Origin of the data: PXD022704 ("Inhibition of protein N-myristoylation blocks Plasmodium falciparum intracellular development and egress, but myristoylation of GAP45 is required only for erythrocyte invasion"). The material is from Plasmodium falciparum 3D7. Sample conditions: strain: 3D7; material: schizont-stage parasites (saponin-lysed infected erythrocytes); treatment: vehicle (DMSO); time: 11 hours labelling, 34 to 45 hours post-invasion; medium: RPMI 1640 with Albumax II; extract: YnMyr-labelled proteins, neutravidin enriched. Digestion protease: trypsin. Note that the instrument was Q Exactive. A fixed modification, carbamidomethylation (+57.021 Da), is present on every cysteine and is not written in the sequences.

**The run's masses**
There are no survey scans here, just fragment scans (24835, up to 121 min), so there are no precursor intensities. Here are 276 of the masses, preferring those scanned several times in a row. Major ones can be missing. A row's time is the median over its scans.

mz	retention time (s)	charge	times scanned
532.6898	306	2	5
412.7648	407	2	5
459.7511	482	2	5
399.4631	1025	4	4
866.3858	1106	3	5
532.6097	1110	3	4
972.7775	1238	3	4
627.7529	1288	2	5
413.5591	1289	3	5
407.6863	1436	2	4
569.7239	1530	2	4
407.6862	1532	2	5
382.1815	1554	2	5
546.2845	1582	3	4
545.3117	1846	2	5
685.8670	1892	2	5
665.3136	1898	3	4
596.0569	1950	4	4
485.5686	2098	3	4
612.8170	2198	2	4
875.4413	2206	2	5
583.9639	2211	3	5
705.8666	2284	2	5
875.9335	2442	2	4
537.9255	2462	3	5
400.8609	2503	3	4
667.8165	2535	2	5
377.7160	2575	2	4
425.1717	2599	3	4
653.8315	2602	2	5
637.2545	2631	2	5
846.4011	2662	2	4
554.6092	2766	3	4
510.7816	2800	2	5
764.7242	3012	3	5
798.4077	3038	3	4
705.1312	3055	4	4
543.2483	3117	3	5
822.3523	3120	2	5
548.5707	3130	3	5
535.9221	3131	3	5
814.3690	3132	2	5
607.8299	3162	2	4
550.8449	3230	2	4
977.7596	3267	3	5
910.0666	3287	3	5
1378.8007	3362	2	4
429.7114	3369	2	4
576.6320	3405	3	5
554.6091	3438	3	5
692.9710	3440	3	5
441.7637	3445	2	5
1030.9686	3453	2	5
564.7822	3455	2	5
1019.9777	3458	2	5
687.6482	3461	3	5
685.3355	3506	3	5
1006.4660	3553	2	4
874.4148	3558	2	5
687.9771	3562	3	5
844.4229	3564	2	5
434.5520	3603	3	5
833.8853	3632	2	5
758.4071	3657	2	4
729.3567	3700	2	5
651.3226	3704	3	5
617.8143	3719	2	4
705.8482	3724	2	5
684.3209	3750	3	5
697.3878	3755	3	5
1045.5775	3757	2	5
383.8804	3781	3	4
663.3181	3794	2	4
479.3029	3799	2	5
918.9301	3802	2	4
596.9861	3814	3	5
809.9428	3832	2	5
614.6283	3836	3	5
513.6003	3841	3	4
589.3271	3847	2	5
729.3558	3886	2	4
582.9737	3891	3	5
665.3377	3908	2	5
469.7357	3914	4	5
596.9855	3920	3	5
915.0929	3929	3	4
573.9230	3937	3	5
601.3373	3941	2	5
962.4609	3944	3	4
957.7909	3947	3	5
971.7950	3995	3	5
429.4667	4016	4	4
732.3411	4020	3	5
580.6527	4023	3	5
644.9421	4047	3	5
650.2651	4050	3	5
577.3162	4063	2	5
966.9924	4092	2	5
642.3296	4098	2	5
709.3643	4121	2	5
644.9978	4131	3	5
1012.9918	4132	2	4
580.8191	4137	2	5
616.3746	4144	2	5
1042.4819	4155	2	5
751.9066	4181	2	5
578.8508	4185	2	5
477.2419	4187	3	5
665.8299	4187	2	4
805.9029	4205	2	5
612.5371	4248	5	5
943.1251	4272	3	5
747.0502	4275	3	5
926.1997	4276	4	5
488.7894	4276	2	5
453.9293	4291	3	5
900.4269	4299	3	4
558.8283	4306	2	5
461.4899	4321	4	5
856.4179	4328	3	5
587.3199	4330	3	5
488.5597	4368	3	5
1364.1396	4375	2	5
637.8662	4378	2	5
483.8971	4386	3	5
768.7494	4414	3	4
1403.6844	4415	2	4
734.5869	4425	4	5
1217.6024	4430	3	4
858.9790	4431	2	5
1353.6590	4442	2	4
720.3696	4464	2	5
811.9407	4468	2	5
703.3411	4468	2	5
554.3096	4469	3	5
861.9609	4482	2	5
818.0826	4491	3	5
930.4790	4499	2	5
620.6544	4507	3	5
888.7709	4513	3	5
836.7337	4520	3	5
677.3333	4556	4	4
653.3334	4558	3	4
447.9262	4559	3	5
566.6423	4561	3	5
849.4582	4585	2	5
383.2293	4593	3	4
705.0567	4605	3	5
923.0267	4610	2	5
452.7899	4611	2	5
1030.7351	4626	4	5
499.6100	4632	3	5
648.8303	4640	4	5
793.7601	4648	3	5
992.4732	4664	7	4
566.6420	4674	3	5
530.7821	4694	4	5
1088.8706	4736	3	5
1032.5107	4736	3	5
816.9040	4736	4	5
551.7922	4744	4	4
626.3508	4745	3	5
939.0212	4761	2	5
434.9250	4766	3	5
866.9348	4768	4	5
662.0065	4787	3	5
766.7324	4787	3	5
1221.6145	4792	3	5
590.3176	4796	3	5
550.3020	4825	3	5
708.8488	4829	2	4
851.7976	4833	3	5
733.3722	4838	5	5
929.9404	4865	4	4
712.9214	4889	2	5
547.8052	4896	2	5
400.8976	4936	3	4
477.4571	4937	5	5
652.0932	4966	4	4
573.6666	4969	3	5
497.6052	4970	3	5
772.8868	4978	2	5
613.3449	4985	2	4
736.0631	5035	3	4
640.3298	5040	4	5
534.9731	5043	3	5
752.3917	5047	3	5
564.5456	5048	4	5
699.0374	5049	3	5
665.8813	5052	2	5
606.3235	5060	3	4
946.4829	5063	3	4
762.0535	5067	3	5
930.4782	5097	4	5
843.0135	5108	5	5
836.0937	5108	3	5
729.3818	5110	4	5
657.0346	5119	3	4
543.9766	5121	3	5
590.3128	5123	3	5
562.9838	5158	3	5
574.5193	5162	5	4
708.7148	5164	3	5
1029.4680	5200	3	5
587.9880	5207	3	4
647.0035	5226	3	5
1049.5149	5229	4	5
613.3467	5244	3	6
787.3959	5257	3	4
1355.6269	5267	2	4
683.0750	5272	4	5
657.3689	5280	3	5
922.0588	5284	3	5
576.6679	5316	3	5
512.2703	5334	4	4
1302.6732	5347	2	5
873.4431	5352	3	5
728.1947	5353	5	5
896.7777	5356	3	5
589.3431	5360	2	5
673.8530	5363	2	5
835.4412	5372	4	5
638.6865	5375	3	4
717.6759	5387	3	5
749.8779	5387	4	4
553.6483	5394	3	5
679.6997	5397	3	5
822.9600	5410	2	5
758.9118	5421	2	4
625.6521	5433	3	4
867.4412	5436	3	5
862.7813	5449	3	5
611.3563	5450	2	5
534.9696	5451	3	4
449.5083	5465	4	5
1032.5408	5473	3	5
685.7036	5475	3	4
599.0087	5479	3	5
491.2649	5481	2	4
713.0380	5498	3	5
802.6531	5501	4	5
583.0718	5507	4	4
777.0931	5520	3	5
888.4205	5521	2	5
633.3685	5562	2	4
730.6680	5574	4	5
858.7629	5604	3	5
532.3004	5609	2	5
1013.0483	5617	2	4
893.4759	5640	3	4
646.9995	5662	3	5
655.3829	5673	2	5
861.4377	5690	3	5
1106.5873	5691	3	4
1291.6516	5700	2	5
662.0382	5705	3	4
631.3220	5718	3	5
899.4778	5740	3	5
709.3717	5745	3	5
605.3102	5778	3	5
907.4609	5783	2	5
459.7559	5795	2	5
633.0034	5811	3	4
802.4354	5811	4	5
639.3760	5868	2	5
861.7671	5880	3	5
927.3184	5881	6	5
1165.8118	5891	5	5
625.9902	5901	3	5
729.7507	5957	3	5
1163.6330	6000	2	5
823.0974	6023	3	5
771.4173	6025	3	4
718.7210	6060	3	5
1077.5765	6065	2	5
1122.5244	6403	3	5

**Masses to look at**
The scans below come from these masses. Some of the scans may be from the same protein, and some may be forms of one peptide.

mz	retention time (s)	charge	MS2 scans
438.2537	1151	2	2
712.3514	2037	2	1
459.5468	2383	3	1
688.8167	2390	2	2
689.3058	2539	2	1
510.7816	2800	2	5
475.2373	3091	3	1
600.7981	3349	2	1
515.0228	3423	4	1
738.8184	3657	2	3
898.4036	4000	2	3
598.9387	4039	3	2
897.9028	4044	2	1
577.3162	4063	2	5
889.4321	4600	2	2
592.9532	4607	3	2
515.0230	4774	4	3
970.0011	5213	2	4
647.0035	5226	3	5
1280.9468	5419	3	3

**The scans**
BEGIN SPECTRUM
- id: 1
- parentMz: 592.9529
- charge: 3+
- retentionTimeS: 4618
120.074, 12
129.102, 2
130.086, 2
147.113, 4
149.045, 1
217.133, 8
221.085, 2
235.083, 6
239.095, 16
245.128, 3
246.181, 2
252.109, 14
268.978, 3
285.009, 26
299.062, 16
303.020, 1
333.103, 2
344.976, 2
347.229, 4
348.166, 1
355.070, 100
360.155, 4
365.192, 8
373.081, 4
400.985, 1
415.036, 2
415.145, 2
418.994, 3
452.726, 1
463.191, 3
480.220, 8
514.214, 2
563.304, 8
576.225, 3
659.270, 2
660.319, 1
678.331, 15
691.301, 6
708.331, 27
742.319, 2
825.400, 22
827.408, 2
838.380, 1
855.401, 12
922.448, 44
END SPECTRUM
Putative peptide: NHIDLDFPFDTDTVK, 0.99
Source protein: Merozoite surface protein P92 (PF92, Q8ID66)
Labelled peaks: {"129.102": "y1-18", "130.086": "y1-17", "147.113": "y1", "217.133": "FP-28 internal", "235.083": "b2-17", "245.128": "FP internal", "246.181": "y2", "252.109": "b2", "347.229": "y3", "348.166": "b3-17", "360.155": "DFP internal", "365.192": "b3", "452.726": "y8-18^2", "463.191": "b4-17", "480.220": "b4", "563.304": "y5", "660.319": "y6-18", "678.331": "y6", "691.301": "b6-17", "708.331": "b6", "825.400": "y7", "827.408": "a7", "838.380": "b7-17", "855.401": "b7", "922.448": "y8"}

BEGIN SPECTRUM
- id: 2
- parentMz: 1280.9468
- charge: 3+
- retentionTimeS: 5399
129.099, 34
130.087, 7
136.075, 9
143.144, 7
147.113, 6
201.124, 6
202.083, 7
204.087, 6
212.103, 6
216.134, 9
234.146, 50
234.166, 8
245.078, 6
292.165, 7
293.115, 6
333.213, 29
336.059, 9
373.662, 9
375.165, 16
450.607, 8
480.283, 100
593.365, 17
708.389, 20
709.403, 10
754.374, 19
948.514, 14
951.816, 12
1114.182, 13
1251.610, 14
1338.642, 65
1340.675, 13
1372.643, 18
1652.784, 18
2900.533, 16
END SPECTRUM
Putative peptide: YKYEGIDLTDSSPNYELSLNSLSDSQNVDIFVSK, 0.90
Source protein: Merozoite surface protein P92 (PF92, Q8ID66)
Labelled peaks: {"130.087": "y1-17", "136.075": "imm(Y)", "147.113": "y1", "201.124": "LS internal", "202.083": "NS internal", "212.103": "PN internal", "216.134": "y2-18", "234.146": "y2", "292.165": "b2", "293.115": "YE internal", "333.213": "y3", "375.165": "PNY internal", "480.283": "y4", "593.365": "y5", "708.389": "y6", "754.374": "b6", "1251.610": "y11", "1338.642": "y12", "1372.643": "b12", "1652.784": "y15"}

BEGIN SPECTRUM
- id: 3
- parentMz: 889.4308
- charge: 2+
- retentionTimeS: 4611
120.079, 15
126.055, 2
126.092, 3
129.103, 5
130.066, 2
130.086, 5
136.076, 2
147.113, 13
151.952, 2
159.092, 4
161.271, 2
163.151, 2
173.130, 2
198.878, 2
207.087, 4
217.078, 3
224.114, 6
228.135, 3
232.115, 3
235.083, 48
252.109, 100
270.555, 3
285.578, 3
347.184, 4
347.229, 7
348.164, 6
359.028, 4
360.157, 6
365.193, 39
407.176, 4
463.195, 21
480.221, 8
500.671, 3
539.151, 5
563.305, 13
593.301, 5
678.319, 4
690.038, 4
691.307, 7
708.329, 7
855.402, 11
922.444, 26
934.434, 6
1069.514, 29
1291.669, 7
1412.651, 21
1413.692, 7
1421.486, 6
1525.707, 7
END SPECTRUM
Putative peptide: NHIDLDFPFDTDTVK selected as M+1, 0.99
Source protein: Merozoite surface protein P92 (PF92, Q8ID66)
Labelled peaks: {"120.079": "imm(F)", "129.103": "y1-18", "130.086": "y1-17", "147.113": "y1", "224.114": "a2", "235.083": "b2-17", "252.109": "b2", "347.184": "b3-18", "347.229": "y3", "348.164": "b3-17", "360.157": "DFP internal", "365.193": "b3", "463.195": "b4-17", "480.221": "b4", "563.305": "y5", "593.301": "b5", "678.319": "y6", "691.307": "b6-17", "708.329": "b6", "855.402": "b7", "922.444": "y8", "934.434": "b8-18", "1069.514": "y9", "1412.651": "y12"}

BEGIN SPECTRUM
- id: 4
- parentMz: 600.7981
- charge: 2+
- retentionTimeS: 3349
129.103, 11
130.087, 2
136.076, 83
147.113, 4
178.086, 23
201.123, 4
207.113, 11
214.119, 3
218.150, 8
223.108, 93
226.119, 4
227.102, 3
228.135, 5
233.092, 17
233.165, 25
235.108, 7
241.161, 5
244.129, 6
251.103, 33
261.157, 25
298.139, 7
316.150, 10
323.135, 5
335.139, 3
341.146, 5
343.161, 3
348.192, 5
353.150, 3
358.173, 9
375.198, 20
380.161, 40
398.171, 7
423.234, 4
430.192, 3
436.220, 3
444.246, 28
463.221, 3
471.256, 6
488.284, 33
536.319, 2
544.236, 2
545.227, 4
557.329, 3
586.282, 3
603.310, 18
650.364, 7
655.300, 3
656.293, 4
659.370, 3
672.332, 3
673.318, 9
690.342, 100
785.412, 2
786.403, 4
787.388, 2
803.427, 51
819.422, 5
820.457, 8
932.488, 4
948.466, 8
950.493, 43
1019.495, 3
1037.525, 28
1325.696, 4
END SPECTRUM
Putative peptide: YSFLSDLNNK, 0.99
Source protein: Merozoite surface protein P92 (PF92, Q8ID66)
Labelled peaks: {"129.103": "y1-18", "130.087": "y1-17", "136.076": "imm(Y)", "147.113": "y1", "201.123": "LS internal", "207.113": "SF-28 internal", "223.108": "a2", "228.135": "LN internal", "233.092": "b2-18", "235.108": "SF internal", "244.129": "y2-17", "251.103": "b2", "261.157": "y2", "298.139": "LSD-18 internal", "316.150": "LSD internal", "343.161": "DLN internal", "348.192": "SFL internal", "358.173": "y3-17", "375.198": "y3", "380.161": "b3-18", "398.171": "b3", "430.192": "SDLN internal", "463.221": "FLSD internal", "471.256": "y4-17", "488.284": "y4", "586.282": "y5-17", "603.310": "y5", "672.332": "y6-18", "673.318": "y6-17", "690.342": "y6", "785.412": "y7-18", "786.403": "y7-17", "803.427": "y7", "932.488": "y8-18", "950.493": "y8", "1037.525": "y9"}

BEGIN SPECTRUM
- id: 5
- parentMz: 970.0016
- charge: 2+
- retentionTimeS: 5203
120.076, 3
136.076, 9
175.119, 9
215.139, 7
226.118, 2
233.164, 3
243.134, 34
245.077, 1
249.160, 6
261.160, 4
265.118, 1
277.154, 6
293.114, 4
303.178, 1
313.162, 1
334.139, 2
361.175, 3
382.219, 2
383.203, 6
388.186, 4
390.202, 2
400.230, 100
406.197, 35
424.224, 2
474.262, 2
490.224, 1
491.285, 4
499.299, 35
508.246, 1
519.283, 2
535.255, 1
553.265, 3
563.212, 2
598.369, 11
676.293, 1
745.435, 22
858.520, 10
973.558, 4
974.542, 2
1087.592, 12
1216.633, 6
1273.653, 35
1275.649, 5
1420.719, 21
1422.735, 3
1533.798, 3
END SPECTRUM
Putative peptide: IEYLFGENDIFVVPQR, 0.99
Source protein: Merozoite surface protein P92 (PF92, Q8ID66)
Labelled peaks: {"136.076": "imm(Y)", "175.119": "y1", "215.139": "a2", "226.118": "PQ internal", "233.164": "LF-28 internal", "243.134": "b2", "249.160": "YL-28 internal", "261.160": "LF internal", "265.118": "EY-28 internal", "277.154": "YL internal", "293.114": "EY internal", "303.178": "y2", "334.139": "FGE internal", "382.219": "y3-18", "383.203": "y3-17", "388.186": "b3-18", "400.230": "y3", "406.197": "b3", "424.224": "YLF internal", "491.285": "a4", "499.299": "y4", "519.283": "b4", "553.265": "EYLF internal", "598.369": "y5", "745.435": "y6", "858.520": "y7", "1087.592": "y9", "1216.633": "y10", "1273.653": "y11", "1420.719": "y12", "1533.798": "y13"}

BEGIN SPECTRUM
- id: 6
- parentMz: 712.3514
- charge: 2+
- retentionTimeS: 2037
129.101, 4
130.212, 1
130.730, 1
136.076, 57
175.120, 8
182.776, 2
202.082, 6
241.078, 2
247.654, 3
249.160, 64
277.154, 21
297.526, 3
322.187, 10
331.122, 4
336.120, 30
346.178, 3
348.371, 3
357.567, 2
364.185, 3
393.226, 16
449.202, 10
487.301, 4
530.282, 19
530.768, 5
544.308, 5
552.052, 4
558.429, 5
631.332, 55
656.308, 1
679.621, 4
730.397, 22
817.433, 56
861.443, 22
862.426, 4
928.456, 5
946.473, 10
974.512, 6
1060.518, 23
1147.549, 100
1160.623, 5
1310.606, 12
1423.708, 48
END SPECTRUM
Putative peptide: LYSNESVTHAFR, 0.99
Source protein: Merozoite surface protein P92 (PF92, Q8ID66)
Labelled peaks: {"136.076": "imm(Y)", "175.120": "y1", "202.082": "SN internal", "249.160": "a2", "277.154": "b2", "322.187": "y2", "346.178": "b3-18", "364.185": "b3", "393.226": "y3", "530.282": "y4", "530.768": "y9^2", "631.332": "y5", "730.397": "y6", "817.433": "y7", "928.456": "y8-18", "946.473": "y8", "1060.518": "y9", "1147.549": "y10", "1310.606": "y11"}

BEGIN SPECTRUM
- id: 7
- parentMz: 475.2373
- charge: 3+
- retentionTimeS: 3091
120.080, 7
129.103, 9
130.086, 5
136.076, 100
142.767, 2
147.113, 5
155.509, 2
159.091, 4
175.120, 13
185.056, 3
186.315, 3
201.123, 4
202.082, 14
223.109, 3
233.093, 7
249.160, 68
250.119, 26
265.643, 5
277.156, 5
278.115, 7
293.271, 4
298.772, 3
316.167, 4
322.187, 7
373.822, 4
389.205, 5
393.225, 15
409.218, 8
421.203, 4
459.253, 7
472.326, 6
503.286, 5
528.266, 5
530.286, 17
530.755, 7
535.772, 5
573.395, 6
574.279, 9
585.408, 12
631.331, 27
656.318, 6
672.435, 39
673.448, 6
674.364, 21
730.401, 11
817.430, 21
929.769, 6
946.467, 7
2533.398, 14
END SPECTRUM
Same neutral mass as scan 6, at another charge, but 18 min later. Shared peaks include scan 6's y2, y3, y4, y5, y6, y7, y8 and y9^2.
Putative peptide: LYSNESVTHAFR, 0.99
Source protein: Merozoite surface protein P92 (PF92, Q8ID66)
Labelled peaks: {"120.080": "imm(F)", "136.076": "imm(Y)", "175.120": "y1", "201.123": "VT internal", "202.082": "SN internal", "249.160": "a2", "265.643": "y4^2", "277.156": "b2", "316.167": "y5^2", "322.187": "y2", "393.225": "y3", "409.218": "y7^2", "530.286": "y4", "530.755": "y9^2", "574.279": "y10^2", "631.331": "y5", "730.401": "y6", "817.430": "y7", "946.467": "y8"}

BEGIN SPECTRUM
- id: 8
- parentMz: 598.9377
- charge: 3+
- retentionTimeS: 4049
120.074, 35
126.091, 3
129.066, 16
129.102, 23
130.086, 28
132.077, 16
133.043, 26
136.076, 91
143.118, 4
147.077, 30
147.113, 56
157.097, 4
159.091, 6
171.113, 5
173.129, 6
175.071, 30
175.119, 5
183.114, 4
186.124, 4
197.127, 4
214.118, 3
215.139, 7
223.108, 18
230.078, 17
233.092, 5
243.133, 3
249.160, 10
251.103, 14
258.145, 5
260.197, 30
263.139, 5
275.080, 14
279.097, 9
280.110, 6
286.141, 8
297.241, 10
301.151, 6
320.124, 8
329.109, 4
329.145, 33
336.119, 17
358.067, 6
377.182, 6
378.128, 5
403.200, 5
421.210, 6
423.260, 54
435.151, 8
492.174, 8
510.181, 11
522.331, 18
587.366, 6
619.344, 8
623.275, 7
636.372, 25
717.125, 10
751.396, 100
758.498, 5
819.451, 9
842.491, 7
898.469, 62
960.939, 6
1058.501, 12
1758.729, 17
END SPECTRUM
Putative peptide: SSYDGLNCFDNVYIK, 0.99
Source protein: Merozoite surface protein P92 (PF92, Q8ID66)
Labelled peaks: {"129.102": "y1-18", "130.086": "y1-17", "133.043": "imm(C(cam))", "136.076": "imm(Y)", "143.118": "GL-28 internal", "147.077": "a2", "147.113": "y1", "171.113": "GL internal", "175.071": "b2", "186.124": "NV-28 internal", "214.118": "NV internal", "223.108": "SY-28 internal", "230.078": "DN internal", "233.092": "SY-18 internal", "251.103": "SY internal", "260.197": "y2", "263.139": "VY internal", "275.080": "NC internal", "279.097": "YD internal", "286.141": "DGL internal", "320.124": "b3-18", "329.145": "DNV internal", "336.119": "YDG internal", "377.182": "NVY internal", "423.260": "y3", "435.151": "b4-18", "492.174": "b5-18", "510.181": "b5", "522.331": "y4", "619.344": "y5-17", "623.275": "b6", "636.372": "y5", "751.396": "y6", "898.469": "y7", "1058.501": "y8"}

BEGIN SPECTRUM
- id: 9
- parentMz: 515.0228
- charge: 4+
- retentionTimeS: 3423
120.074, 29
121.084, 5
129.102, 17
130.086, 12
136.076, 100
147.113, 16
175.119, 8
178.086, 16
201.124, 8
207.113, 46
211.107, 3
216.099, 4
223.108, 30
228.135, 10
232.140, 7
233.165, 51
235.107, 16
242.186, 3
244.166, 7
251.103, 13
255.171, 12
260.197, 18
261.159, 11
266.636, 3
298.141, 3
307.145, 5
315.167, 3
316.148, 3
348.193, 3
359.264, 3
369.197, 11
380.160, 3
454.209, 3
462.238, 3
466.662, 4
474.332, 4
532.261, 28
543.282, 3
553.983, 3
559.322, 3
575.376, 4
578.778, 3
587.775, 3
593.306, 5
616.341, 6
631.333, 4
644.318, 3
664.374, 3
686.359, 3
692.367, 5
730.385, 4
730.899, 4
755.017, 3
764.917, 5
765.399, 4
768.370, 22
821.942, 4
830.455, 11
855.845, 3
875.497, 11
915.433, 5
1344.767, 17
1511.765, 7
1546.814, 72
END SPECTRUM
Compared with scan 4, the neutral mass is about 856.48 Da heavier. The peaks in common include that scan's b2 and y1. Shifted by that mass: scan 4's y4 to 1344.767 (y11 here), y6 to 1546.814 (y13 here).
Putative peptide: YSFLSDLNNKYHTTIIK, 0.99
Source protein: Merozoite surface protein P92 (PF92, Q8ID66)
Labelled peaks: {"129.102": "y1-18", "130.086": "y1-17", "136.076": "imm(Y)", "147.113": "y1", "201.124": "LS internal", "207.113": "SF-28 internal", "223.108": "a2", "228.135": "LN internal", "233.165": "FL-28 internal", "235.107": "SF internal", "242.186": "y2-18", "251.103": "b2", "260.197": "y2", "261.159": "FL internal", "298.141": "LSD-18 internal", "316.148": "LSD internal", "348.193": "SFL internal", "380.160": "b3-18", "474.332": "y4", "559.322": "y9^2", "575.376": "y5", "616.341": "y10^2", "664.374": "y11-17^2", "686.359": "precursor^3", "764.917": "y13-18^2", "765.399": "y13-17^2", "821.942": "y14-17^2", "830.455": "y14^2", "875.497": "y7", "1344.767": "y11", "1546.814": "y13"}

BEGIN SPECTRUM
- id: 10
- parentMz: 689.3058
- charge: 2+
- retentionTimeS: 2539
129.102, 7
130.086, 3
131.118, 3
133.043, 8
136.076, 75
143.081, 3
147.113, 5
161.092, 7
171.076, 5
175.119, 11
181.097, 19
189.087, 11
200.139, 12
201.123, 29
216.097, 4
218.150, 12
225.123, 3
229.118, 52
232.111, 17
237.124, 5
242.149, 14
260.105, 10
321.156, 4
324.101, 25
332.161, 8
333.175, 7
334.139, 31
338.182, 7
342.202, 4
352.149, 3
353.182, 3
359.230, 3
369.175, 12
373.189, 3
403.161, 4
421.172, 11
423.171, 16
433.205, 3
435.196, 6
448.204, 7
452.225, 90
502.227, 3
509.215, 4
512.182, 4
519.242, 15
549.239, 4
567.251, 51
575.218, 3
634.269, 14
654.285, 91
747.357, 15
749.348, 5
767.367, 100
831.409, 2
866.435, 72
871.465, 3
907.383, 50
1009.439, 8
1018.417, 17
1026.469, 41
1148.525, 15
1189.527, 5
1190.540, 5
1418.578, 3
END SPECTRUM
Putative peptide: STYCVLSN[+0.9840]NYR, 0.99
Source protein: Merozoite surface protein P92 (PF92, Q8ID66)
Labelled peaks: {"133.043": "imm(C(cam))", "136.076": "imm(Y)", "161.092": "a2", "171.076": "b2-18", "175.119": "y1", "189.087": "b2", "201.123": "LS internal", "232.111": "CV-28 internal", "260.105": "CV internal", "321.156": "y2-17", "324.101": "YC internal", "334.139": "b3-18", "338.182": "y2", "352.149": "b3", "373.189": "CVL internal", "423.171": "YCV internal", "435.196": "y3-17", "452.225": "y3", "512.182": "b4", "549.239": "y4-18", "567.251": "y4", "654.285": "y5", "767.367": "y6", "866.435": "y7", "1009.439": "y8-17", "1026.469": "y8", "1189.527": "y9", "1190.540": "y9 M+1"}

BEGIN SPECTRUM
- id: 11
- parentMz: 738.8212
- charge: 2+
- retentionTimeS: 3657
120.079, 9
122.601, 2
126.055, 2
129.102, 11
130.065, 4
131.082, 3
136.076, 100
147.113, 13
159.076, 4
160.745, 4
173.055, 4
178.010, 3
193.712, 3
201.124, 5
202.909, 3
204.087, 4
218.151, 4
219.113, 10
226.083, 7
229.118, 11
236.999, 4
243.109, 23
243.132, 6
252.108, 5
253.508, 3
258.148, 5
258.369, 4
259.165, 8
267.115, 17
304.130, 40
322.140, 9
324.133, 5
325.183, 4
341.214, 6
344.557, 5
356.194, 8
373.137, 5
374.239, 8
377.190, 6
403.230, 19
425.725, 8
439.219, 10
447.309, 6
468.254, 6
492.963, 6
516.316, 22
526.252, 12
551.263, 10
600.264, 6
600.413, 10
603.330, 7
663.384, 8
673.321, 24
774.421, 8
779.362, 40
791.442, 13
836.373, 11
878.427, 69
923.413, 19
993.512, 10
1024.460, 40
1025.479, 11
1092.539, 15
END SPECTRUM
Putative peptide: GTYMTSYFSYEK, 0.99
Source protein: Merozoite surface protein P92 (PF92, Q8ID66)
Labelled peaks: {"120.079": "imm(F)", "129.102": "y1-18", "131.082": "a2", "136.076": "imm(Y)", "147.113": "y1", "159.076": "b2", "258.148": "y2-18", "304.130": "b3-18", "322.140": "b3", "439.219": "y3", "526.252": "y4", "673.321": "y5", "836.373": "y6", "923.413": "y7", "1024.460": "y8"}

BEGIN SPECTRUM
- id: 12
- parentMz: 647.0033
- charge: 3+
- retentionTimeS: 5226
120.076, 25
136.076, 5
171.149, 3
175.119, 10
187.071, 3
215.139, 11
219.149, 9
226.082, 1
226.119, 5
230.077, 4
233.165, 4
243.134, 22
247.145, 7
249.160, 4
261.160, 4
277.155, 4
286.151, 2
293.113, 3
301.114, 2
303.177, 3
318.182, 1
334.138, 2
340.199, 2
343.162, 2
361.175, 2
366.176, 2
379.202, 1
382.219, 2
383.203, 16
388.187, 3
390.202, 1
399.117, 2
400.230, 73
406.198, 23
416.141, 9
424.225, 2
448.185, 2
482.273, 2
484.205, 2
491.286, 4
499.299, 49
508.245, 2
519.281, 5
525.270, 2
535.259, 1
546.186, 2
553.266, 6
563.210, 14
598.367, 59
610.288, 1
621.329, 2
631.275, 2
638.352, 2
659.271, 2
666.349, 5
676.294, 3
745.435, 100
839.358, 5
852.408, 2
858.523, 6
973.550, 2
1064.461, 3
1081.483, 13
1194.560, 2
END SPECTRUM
The same neutral mass as scan 5, at another charge and at about the same time. The peaks in common include that scan's b4, y1, y2, y3, y4, y5, y6 and y7.
Putative peptide: IEYLFGENDIFVVPQR, 0.99
Source protein: Merozoite surface protein P92 (PF92, Q8ID66)
Labelled peaks: {"136.076": "imm(Y)", "175.119": "y1", "187.071": "GE internal", "215.139": "a2", "219.149": "FV-28 internal", "226.119": "PQ internal", "230.077": "ND internal", "233.165": "LF-28 internal", "243.134": "b2", "247.145": "FV internal", "249.160": "YL-28 internal", "261.160": "LF internal", "277.155": "YL internal", "286.151": "y2-17", "293.113": "EY internal", "301.114": "GEN internal", "303.177": "y2", "318.182": "LFG internal", "334.138": "FGE internal", "343.162": "NDI internal", "382.219": "y3-18", "383.203": "y3-17", "388.187": "b3-18", "400.230": "y3", "406.198": "b3", "416.141": "GEND internal", "424.225": "YLF internal", "448.185": "FGEN internal", "482.273": "y4-17", "491.286": "a4", "499.299": "y4", "519.281": "b4", "553.266": "EYLF internal", "598.367": "y5", "638.352": "a5", "666.349": "b5", "745.435": "y6", "852.408": "b7", "858.523": "y7", "973.550": "y8", "1064.461": "b9-17", "1081.483": "b9", "1194.560": "b10"}

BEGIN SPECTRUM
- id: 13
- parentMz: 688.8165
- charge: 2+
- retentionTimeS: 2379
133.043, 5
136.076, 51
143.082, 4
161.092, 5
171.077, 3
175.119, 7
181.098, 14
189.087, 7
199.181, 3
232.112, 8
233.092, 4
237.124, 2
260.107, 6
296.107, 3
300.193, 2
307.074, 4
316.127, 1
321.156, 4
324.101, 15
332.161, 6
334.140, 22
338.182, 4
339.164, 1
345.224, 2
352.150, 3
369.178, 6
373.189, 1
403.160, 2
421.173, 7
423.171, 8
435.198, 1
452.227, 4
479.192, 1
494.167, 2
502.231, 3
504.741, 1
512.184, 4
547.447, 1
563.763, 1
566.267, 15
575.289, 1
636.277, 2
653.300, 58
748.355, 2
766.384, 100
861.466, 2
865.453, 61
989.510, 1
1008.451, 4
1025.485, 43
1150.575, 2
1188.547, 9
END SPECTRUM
Against scan 10, the neutral mass is about 0.98 Da lighter. The peaks in common include that scan's b2, b3, b4, y1, y2 and y3. Moved by the same mass: that scan's y4 to 566.267, y5 to 653.300, y6 to 766.384, y7 to 865.453, y8 to 1025.485.
Putative peptide: STYCVLSNNYR, 0.99
Source protein: Merozoite surface protein P92 (PF92, Q8ID66)
Labelled peaks: {"133.043": "imm(C(cam))", "136.076": "imm(Y)", "161.092": "a2", "171.077": "b2-18", "175.119": "y1", "189.087": "b2", "232.112": "CV-28 internal", "260.107": "CV internal", "296.107": "YC-28 internal", "300.193": "VLS internal", "316.127": "SNN internal", "321.156": "y2-17", "324.101": "YC internal", "334.140": "b3-18", "338.182": "y2", "352.150": "b3", "373.189": "CVL internal", "423.171": "YCV internal", "435.198": "y3-17", "452.227": "y3", "479.192": "SNNY internal", "494.167": "b4-18", "512.184": "b4", "566.267": "y4", "636.277": "y5-17", "653.300": "y5", "766.384": "y6", "865.453": "y7", "1008.451": "y8-17", "1025.485": "y8", "1188.547": "y9"}

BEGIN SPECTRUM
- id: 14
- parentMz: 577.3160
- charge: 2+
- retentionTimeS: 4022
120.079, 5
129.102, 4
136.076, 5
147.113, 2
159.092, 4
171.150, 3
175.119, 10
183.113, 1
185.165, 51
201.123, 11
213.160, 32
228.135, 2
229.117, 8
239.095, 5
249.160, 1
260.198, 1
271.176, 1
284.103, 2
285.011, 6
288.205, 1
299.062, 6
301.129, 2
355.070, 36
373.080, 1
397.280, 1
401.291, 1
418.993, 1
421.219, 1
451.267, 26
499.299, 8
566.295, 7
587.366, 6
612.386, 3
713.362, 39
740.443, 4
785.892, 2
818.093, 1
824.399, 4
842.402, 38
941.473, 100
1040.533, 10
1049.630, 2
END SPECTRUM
Putative peptide: IVVEFDYIR, 0.99
Source protein: Merozoite surface protein P92 (PF92, Q8ID66)
Labelled peaks: {"120.079": "imm(F)", "136.076": "imm(Y)", "175.119": "y1", "185.165": "a2", "201.123": "VE-28 internal", "213.160": "b2", "229.117": "VE internal", "271.176": "y2-17", "288.205": "y2", "451.267": "y3", "566.295": "y4", "713.362": "y5", "824.399": "y6-18", "842.402": "y6", "941.473": "y7", "1040.533": "y8"}

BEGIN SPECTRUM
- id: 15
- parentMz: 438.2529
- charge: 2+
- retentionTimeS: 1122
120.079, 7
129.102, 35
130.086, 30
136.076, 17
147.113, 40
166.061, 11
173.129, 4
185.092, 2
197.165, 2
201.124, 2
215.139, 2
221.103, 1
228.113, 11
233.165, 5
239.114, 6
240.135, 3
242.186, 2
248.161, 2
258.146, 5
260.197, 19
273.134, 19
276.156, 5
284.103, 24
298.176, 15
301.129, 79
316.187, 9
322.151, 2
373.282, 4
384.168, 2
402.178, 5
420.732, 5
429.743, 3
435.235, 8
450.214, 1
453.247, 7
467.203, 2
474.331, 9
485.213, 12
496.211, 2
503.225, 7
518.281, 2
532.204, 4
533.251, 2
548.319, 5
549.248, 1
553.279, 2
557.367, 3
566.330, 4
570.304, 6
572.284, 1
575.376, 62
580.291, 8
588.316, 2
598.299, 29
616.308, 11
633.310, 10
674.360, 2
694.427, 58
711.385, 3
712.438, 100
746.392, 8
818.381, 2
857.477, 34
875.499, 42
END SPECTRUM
Against scan 9, the neutral mass is about 1181.57 Da lighter. Recurring here: that scan's y1, y2, y4 and y5.
Putative peptide: YHTTIIK, 0.99
Source protein: Merozoite surface protein P92 (PF92, Q8ID66)
Labelled peaks: {"129.102": "y1-18", "130.086": "y1-17", "136.076": "imm(Y)", "147.113": "y1", "215.139": "TI internal", "221.103": "HT-18 internal", "239.114": "HT internal", "242.186": "y2-18", "260.197": "y2", "273.134": "a2", "298.176": "TTI-18 internal", "301.129": "b2", "316.187": "TTI internal", "373.282": "y3", "384.168": "b3-18", "402.178": "b3", "429.743": "precursor-17^2", "453.247": "HTTI internal", "474.331": "y4", "485.213": "b4-18", "503.225": "b4", "557.367": "y5-18", "575.376": "y5", "588.316": "a5", "598.299": "b5-18", "616.308": "b5", "694.427": "y6-18", "711.385": "b6-18", "712.438": "y6", "875.499": "precursor"}

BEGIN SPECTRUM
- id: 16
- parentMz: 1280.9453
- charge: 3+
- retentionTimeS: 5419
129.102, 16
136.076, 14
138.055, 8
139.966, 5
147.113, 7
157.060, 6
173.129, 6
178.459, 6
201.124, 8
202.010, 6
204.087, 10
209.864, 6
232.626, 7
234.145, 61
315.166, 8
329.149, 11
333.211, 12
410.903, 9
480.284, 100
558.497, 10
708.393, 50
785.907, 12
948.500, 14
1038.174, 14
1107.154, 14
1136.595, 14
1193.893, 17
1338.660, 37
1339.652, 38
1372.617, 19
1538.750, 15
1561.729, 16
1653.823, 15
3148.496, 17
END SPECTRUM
Same precursor as scan 2 and at about the same time. Shared peaks include scan 2's b12, y1, y2, y3, y4, y6 and y12.
Putative peptide: YKYEGIDLTDSSPNYELSLNSLSDSQNVDIFVSK, 0.90
Source protein: Merozoite surface protein P92 (PF92, Q8ID66)
Labelled peaks: {"129.102": "y1-18", "136.076": "imm(Y)", "147.113": "y1", "173.129": "LS-28 internal", "201.124": "LS internal", "234.145": "y2", "315.166": "SLN internal", "333.211": "y3", "480.284": "y4", "708.393": "y6", "1136.595": "y10", "1338.660": "y12", "1339.652": "y12 M+1", "1372.617": "b12", "1538.750": "y14"}

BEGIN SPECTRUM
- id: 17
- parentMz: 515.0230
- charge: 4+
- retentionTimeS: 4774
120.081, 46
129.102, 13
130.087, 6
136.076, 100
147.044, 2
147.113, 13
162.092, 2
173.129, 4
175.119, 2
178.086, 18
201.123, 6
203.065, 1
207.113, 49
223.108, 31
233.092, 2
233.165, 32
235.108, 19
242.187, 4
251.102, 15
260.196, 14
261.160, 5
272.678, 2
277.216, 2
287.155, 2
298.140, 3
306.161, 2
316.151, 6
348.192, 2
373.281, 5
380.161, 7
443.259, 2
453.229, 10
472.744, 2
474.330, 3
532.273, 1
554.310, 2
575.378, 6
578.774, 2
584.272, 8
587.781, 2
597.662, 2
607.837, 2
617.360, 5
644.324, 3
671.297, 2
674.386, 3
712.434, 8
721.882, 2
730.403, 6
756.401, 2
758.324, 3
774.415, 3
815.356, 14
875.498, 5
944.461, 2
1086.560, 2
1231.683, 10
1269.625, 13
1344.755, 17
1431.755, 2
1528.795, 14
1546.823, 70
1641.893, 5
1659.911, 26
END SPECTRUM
Same precursor as scan 9, but 23 min later. The peaks in common include scan 9's b2, y1, y2, y4, y5, y7, y11 and y13.
Putative peptide: YSFLSDLNNKYHTTIIK, 0.99
Source protein: Merozoite surface protein P92 (PF92, Q8ID66)
Labelled peaks: {"120.081": "imm(F)", "129.102": "y1-18", "130.087": "y1-17", "136.076": "imm(Y)", "147.113": "y1", "173.129": "LS-28 internal", "201.123": "LS internal", "203.065": "SD internal", "207.113": "SF-28 internal", "223.108": "a2", "233.092": "b2-18", "233.165": "FL-28 internal", "235.108": "SF internal", "242.187": "y2-18", "251.102": "b2", "260.196": "y2", "261.160": "FL internal", "298.140": "LSD-18 internal", "316.151": "LSD internal", "348.192": "SFL internal", "373.281": "y3", "380.161": "b3-18", "474.330": "y4", "575.378": "y5", "607.837": "y10-17^2", "712.434": "y6", "721.882": "y12-17^2", "730.403": "y12^2", "875.498": "y7", "1231.683": "y10", "1344.755": "y11", "1528.795": "y13-18", "1546.823": "y13", "1641.893": "y14-18", "1659.911": "y14"}

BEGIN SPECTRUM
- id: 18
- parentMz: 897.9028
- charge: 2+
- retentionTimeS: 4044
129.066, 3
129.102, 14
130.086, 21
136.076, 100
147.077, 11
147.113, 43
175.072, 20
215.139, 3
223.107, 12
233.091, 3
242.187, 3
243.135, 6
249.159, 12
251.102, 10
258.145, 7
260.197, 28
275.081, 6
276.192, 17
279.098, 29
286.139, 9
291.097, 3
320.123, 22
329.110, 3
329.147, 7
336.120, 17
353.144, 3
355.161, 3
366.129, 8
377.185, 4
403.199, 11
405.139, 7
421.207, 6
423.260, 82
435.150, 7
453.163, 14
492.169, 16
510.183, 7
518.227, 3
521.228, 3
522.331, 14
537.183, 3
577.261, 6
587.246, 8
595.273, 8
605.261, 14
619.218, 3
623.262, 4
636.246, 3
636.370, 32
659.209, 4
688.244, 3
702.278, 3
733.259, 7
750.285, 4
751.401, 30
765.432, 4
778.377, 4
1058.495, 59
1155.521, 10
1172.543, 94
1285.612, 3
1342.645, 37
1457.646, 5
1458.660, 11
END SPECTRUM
The same neutral mass as scan 8, at another charge and at about the same time. Shared peaks include scan 8's b6, y1, y2, y3, y4, y5, y6 and y8.
Putative peptide: SSYDGLNCFDNVYIK, 0.99
Source protein: Merozoite surface protein P92 (PF92, Q8ID66)
Labelled peaks: {"129.102": "y1-18", "130.086": "y1-17", "136.076": "imm(Y)", "147.077": "a2", "147.113": "y1", "175.072": "b2", "223.107": "SY-28 internal", "233.091": "SY-18 internal", "242.187": "y2-18", "251.102": "SY internal", "260.197": "y2", "275.081": "NC internal", "279.098": "YD internal", "286.139": "DGL internal", "320.123": "b3-18", "329.147": "DNV internal", "336.120": "YDG internal", "366.129": "SYD internal", "377.185": "NVY internal", "423.260": "y3", "435.150": "b4-18", "453.163": "b4", "492.169": "b5-18", "510.183": "b5", "522.331": "y4", "595.273": "a6", "605.261": "b6-18", "623.262": "b6", "636.370": "y5", "751.401": "y6", "1058.495": "y8", "1155.521": "y9-17", "1172.543": "y9", "1285.612": "y10", "1342.645": "y11"}

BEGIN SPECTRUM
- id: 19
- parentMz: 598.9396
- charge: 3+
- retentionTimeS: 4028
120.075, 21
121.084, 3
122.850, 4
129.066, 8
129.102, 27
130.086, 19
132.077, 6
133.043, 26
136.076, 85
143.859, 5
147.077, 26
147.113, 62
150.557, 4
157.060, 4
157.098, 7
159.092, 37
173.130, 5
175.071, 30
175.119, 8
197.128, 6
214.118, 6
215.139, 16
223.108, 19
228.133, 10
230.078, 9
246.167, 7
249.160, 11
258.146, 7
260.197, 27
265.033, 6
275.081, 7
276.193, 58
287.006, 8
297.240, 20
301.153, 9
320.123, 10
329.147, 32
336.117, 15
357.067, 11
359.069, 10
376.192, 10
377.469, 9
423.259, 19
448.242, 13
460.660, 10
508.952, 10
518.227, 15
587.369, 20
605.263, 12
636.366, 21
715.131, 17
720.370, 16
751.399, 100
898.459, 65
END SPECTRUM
Same precursor as scan 8 and at about the same time. Recurring here: that scan's b2, y1, y2, y3, y5, y6 and y7.
Putative peptide: SSYDGLNCFDNVYIK, 0.99
Source protein: Merozoite surface protein P92 (PF92, Q8ID66)
Labelled peaks: {"129.102": "y1-18", "130.086": "y1-17", "133.043": "imm(C(cam))", "136.076": "imm(Y)", "147.077": "a2", "147.113": "y1", "157.060": "b2-18", "175.071": "b2", "214.118": "NV internal", "228.133": "LN internal", "230.078": "DN internal", "260.197": "y2", "275.081": "NC internal", "320.123": "b3-18", "329.147": "DNV internal", "336.117": "YDG internal", "423.259": "y3", "636.366": "y5", "751.399": "y6", "898.459": "y7"}

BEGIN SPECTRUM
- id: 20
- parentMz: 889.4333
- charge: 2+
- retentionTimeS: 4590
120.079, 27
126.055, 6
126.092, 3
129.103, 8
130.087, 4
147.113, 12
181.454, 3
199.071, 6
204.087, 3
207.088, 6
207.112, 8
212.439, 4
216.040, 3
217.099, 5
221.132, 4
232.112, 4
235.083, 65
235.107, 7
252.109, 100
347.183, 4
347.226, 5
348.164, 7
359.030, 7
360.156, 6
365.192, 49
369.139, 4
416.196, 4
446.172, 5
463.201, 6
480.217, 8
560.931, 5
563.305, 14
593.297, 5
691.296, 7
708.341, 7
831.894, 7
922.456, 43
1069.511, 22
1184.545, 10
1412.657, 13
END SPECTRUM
Putative peptide: NHIDLDFPFDTDTVK selected as M+1, 0.90
Source protein: Merozoite surface protein P92 (PF92, Q8ID66)
Labelled peaks: {"120.079": "imm(F)", "129.103": "y1-18", "130.087": "y1-17", "147.113": "y1", "235.083": "b2-17", "252.109": "b2", "347.183": "b3-18", "347.226": "y3", "348.164": "b3-17", "360.156": "DFP internal", "365.192": "b3", "463.201": "b4-17", "480.217": "b4", "563.305": "y5", "593.297": "b5", "691.296": "b6-17", "708.341": "b6", "831.894": "y14^2", "922.456": "y8", "1069.511": "y9", "1184.545": "y10", "1412.657": "y12"}

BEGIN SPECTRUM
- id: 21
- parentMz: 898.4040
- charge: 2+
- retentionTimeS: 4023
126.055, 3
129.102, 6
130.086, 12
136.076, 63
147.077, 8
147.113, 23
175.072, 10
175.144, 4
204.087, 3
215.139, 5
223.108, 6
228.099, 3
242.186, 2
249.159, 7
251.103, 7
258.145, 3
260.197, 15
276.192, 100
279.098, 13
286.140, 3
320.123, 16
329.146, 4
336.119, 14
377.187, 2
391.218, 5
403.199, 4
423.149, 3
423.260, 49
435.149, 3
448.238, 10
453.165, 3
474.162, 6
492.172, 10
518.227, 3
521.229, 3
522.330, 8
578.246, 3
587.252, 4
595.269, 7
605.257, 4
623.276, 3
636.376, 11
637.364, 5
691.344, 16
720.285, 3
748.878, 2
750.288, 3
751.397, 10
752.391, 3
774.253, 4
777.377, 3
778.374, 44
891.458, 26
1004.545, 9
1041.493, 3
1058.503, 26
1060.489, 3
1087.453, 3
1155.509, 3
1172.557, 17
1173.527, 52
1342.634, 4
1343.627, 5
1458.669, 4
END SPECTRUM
Putative peptide: SSYDGLNCFDNVYIK selected as M+1, 0.75 or SSYDGLN[+0.9840]CFDNVYIK, 0.25
A deamidated peptide is hard to tell from a heavier isotope of the unmodified one.
Source protein: Merozoite surface protein P92 (PF92, Q8ID66)
Labelled peaks (first sequence): {"129.102": "y1-18", "130.086": "y1-17", "136.076": "imm(Y)", "147.077": "a2", "147.113": "y1", "175.072": "b2", "223.108": "SY-28 internal", "242.186": "y2-18", "251.103": "SY internal", "260.197": "y2", "279.098": "YD internal", "286.140": "DGL internal", "320.123": "b3-18", "329.146": "DNV internal", "336.119": "YDG internal", "423.260": "y3", "435.149": "b4-18", "453.165": "b4", "492.172": "b5-18", "522.330": "y4", "595.269": "a6", "605.257": "b6-18", "623.276": "b6", "636.376": "y5", "720.285": "b7-17", "751.397": "y6", "1058.503": "y8", "1155.509": "y9-17", "1172.557": "y9", "1342.634": "y11", "1343.627": "y11 M+1"}

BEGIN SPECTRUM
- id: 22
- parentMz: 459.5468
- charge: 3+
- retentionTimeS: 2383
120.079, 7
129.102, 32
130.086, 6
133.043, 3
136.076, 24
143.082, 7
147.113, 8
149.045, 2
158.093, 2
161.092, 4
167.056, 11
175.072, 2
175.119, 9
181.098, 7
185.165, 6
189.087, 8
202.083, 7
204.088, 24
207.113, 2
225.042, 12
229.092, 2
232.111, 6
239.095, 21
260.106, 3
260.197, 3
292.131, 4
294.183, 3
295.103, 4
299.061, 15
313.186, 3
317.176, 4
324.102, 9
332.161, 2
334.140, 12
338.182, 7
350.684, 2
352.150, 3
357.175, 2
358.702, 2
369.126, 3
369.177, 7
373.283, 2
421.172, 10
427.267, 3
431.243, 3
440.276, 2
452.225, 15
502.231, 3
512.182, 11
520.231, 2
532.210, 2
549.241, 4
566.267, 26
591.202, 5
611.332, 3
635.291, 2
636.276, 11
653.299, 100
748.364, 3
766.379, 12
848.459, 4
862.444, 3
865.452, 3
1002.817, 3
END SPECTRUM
The same neutral mass as scan 13, at another charge and at about the same time. Recurring here: that scan's b4, y1, y2, y3, y4, y5, y6 and y7.
Putative peptide: STYCVLSNNYR, 0.99
Source protein: Merozoite surface protein P92 (PF92, Q8ID66)
Labelled peaks: {"133.043": "imm(C(cam))", "136.076": "imm(Y)", "158.093": "y1-17", "161.092": "a2", "175.119": "y1", "189.087": "b2", "202.083": "SN internal", "229.092": "NN internal", "232.111": "CV-28 internal", "260.106": "CV internal", "324.102": "YC internal", "334.140": "b3-18", "338.182": "y2", "352.150": "b3", "452.225": "y3", "512.182": "b4", "549.241": "y4-17", "566.267": "y4", "635.291": "y5-18", "636.276": "y5-17", "653.299": "y5", "766.379": "y6", "865.452": "y7"}

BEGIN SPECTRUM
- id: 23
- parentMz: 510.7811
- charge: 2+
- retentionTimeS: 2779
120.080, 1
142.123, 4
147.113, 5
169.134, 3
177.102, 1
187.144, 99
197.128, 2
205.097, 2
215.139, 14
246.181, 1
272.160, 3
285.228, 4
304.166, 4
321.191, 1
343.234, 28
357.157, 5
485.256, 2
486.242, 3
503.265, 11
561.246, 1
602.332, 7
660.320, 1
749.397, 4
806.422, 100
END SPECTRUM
Putative peptide: TIGFVCPVK, 0.99
Source protein: Merozoite surface protein P92 (PF92, Q8ID66)
Labelled peaks: {"120.080": "imm(F)", "147.113": "y1", "177.102": "GF-28 internal", "187.144": "a2", "197.128": "b2-18", "205.097": "GF internal", "215.139": "b2", "246.181": "y2", "272.160": "b3", "304.166": "GFV internal", "343.234": "y3", "357.157": "VCP internal", "485.256": "y4-18", "486.242": "y4-17", "503.265": "y4", "602.332": "y5", "660.320": "b6-18", "749.397": "y6", "806.422": "y7"}

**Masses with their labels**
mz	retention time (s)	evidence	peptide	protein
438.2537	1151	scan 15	YHTTIIK	PF92
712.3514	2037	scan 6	LYSNESVTHAFR	PF92
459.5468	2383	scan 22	STYCVLSNNYR	PF92
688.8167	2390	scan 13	STYCVLSNNYR	PF92
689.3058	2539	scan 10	STYCVLSN[+0.9840]NYR	PF92
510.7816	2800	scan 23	TIGFVCPVK	PF92
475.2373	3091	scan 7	LYSNESVTHAFR	PF92
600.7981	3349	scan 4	YSFLSDLNNK	PF92
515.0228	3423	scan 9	YSFLSDLNNKYHTTIIK	PF92
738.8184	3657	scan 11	GTYMTSYFSYEK	PF92
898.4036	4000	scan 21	SSYDGLNCFDNVYIK selected as M+1 (uncertain)	PF92
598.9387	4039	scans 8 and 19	SSYDGLNCFDNVYIK	PF92
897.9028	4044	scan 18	SSYDGLNCFDNVYIK	PF92
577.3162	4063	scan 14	IVVEFDYIR	PF92
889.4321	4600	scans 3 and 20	NHIDLDFPFDTDTVK selected as M+1	PF92
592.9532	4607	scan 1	NHIDLDFPFDTDTVK	PF92
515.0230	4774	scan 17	YSFLSDLNNKYHTTIIK	PF92
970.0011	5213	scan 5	IEYLFGENDIFVVPQR	PF92
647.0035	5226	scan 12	IEYLFGENDIFVVPQR	PF92
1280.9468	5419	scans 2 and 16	YKYEGIDLTDSSPNYELSLNSLSDSQNVDIFVSK	PF92

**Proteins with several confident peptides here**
- Scans 1, 2, 3, 4, 5, 6, 7, 8, 9, 10, 11, 12, 13, 14, 15, 16, 17, 18, 19, 20, 21, 22 and 23: 12 peptides of Merozoite surface protein P92 (PF92, Q8ID66). These scans cover residues 418-434, 464-510, 524-535, 570-603, 609-632 and 639-654 of its 796 residues.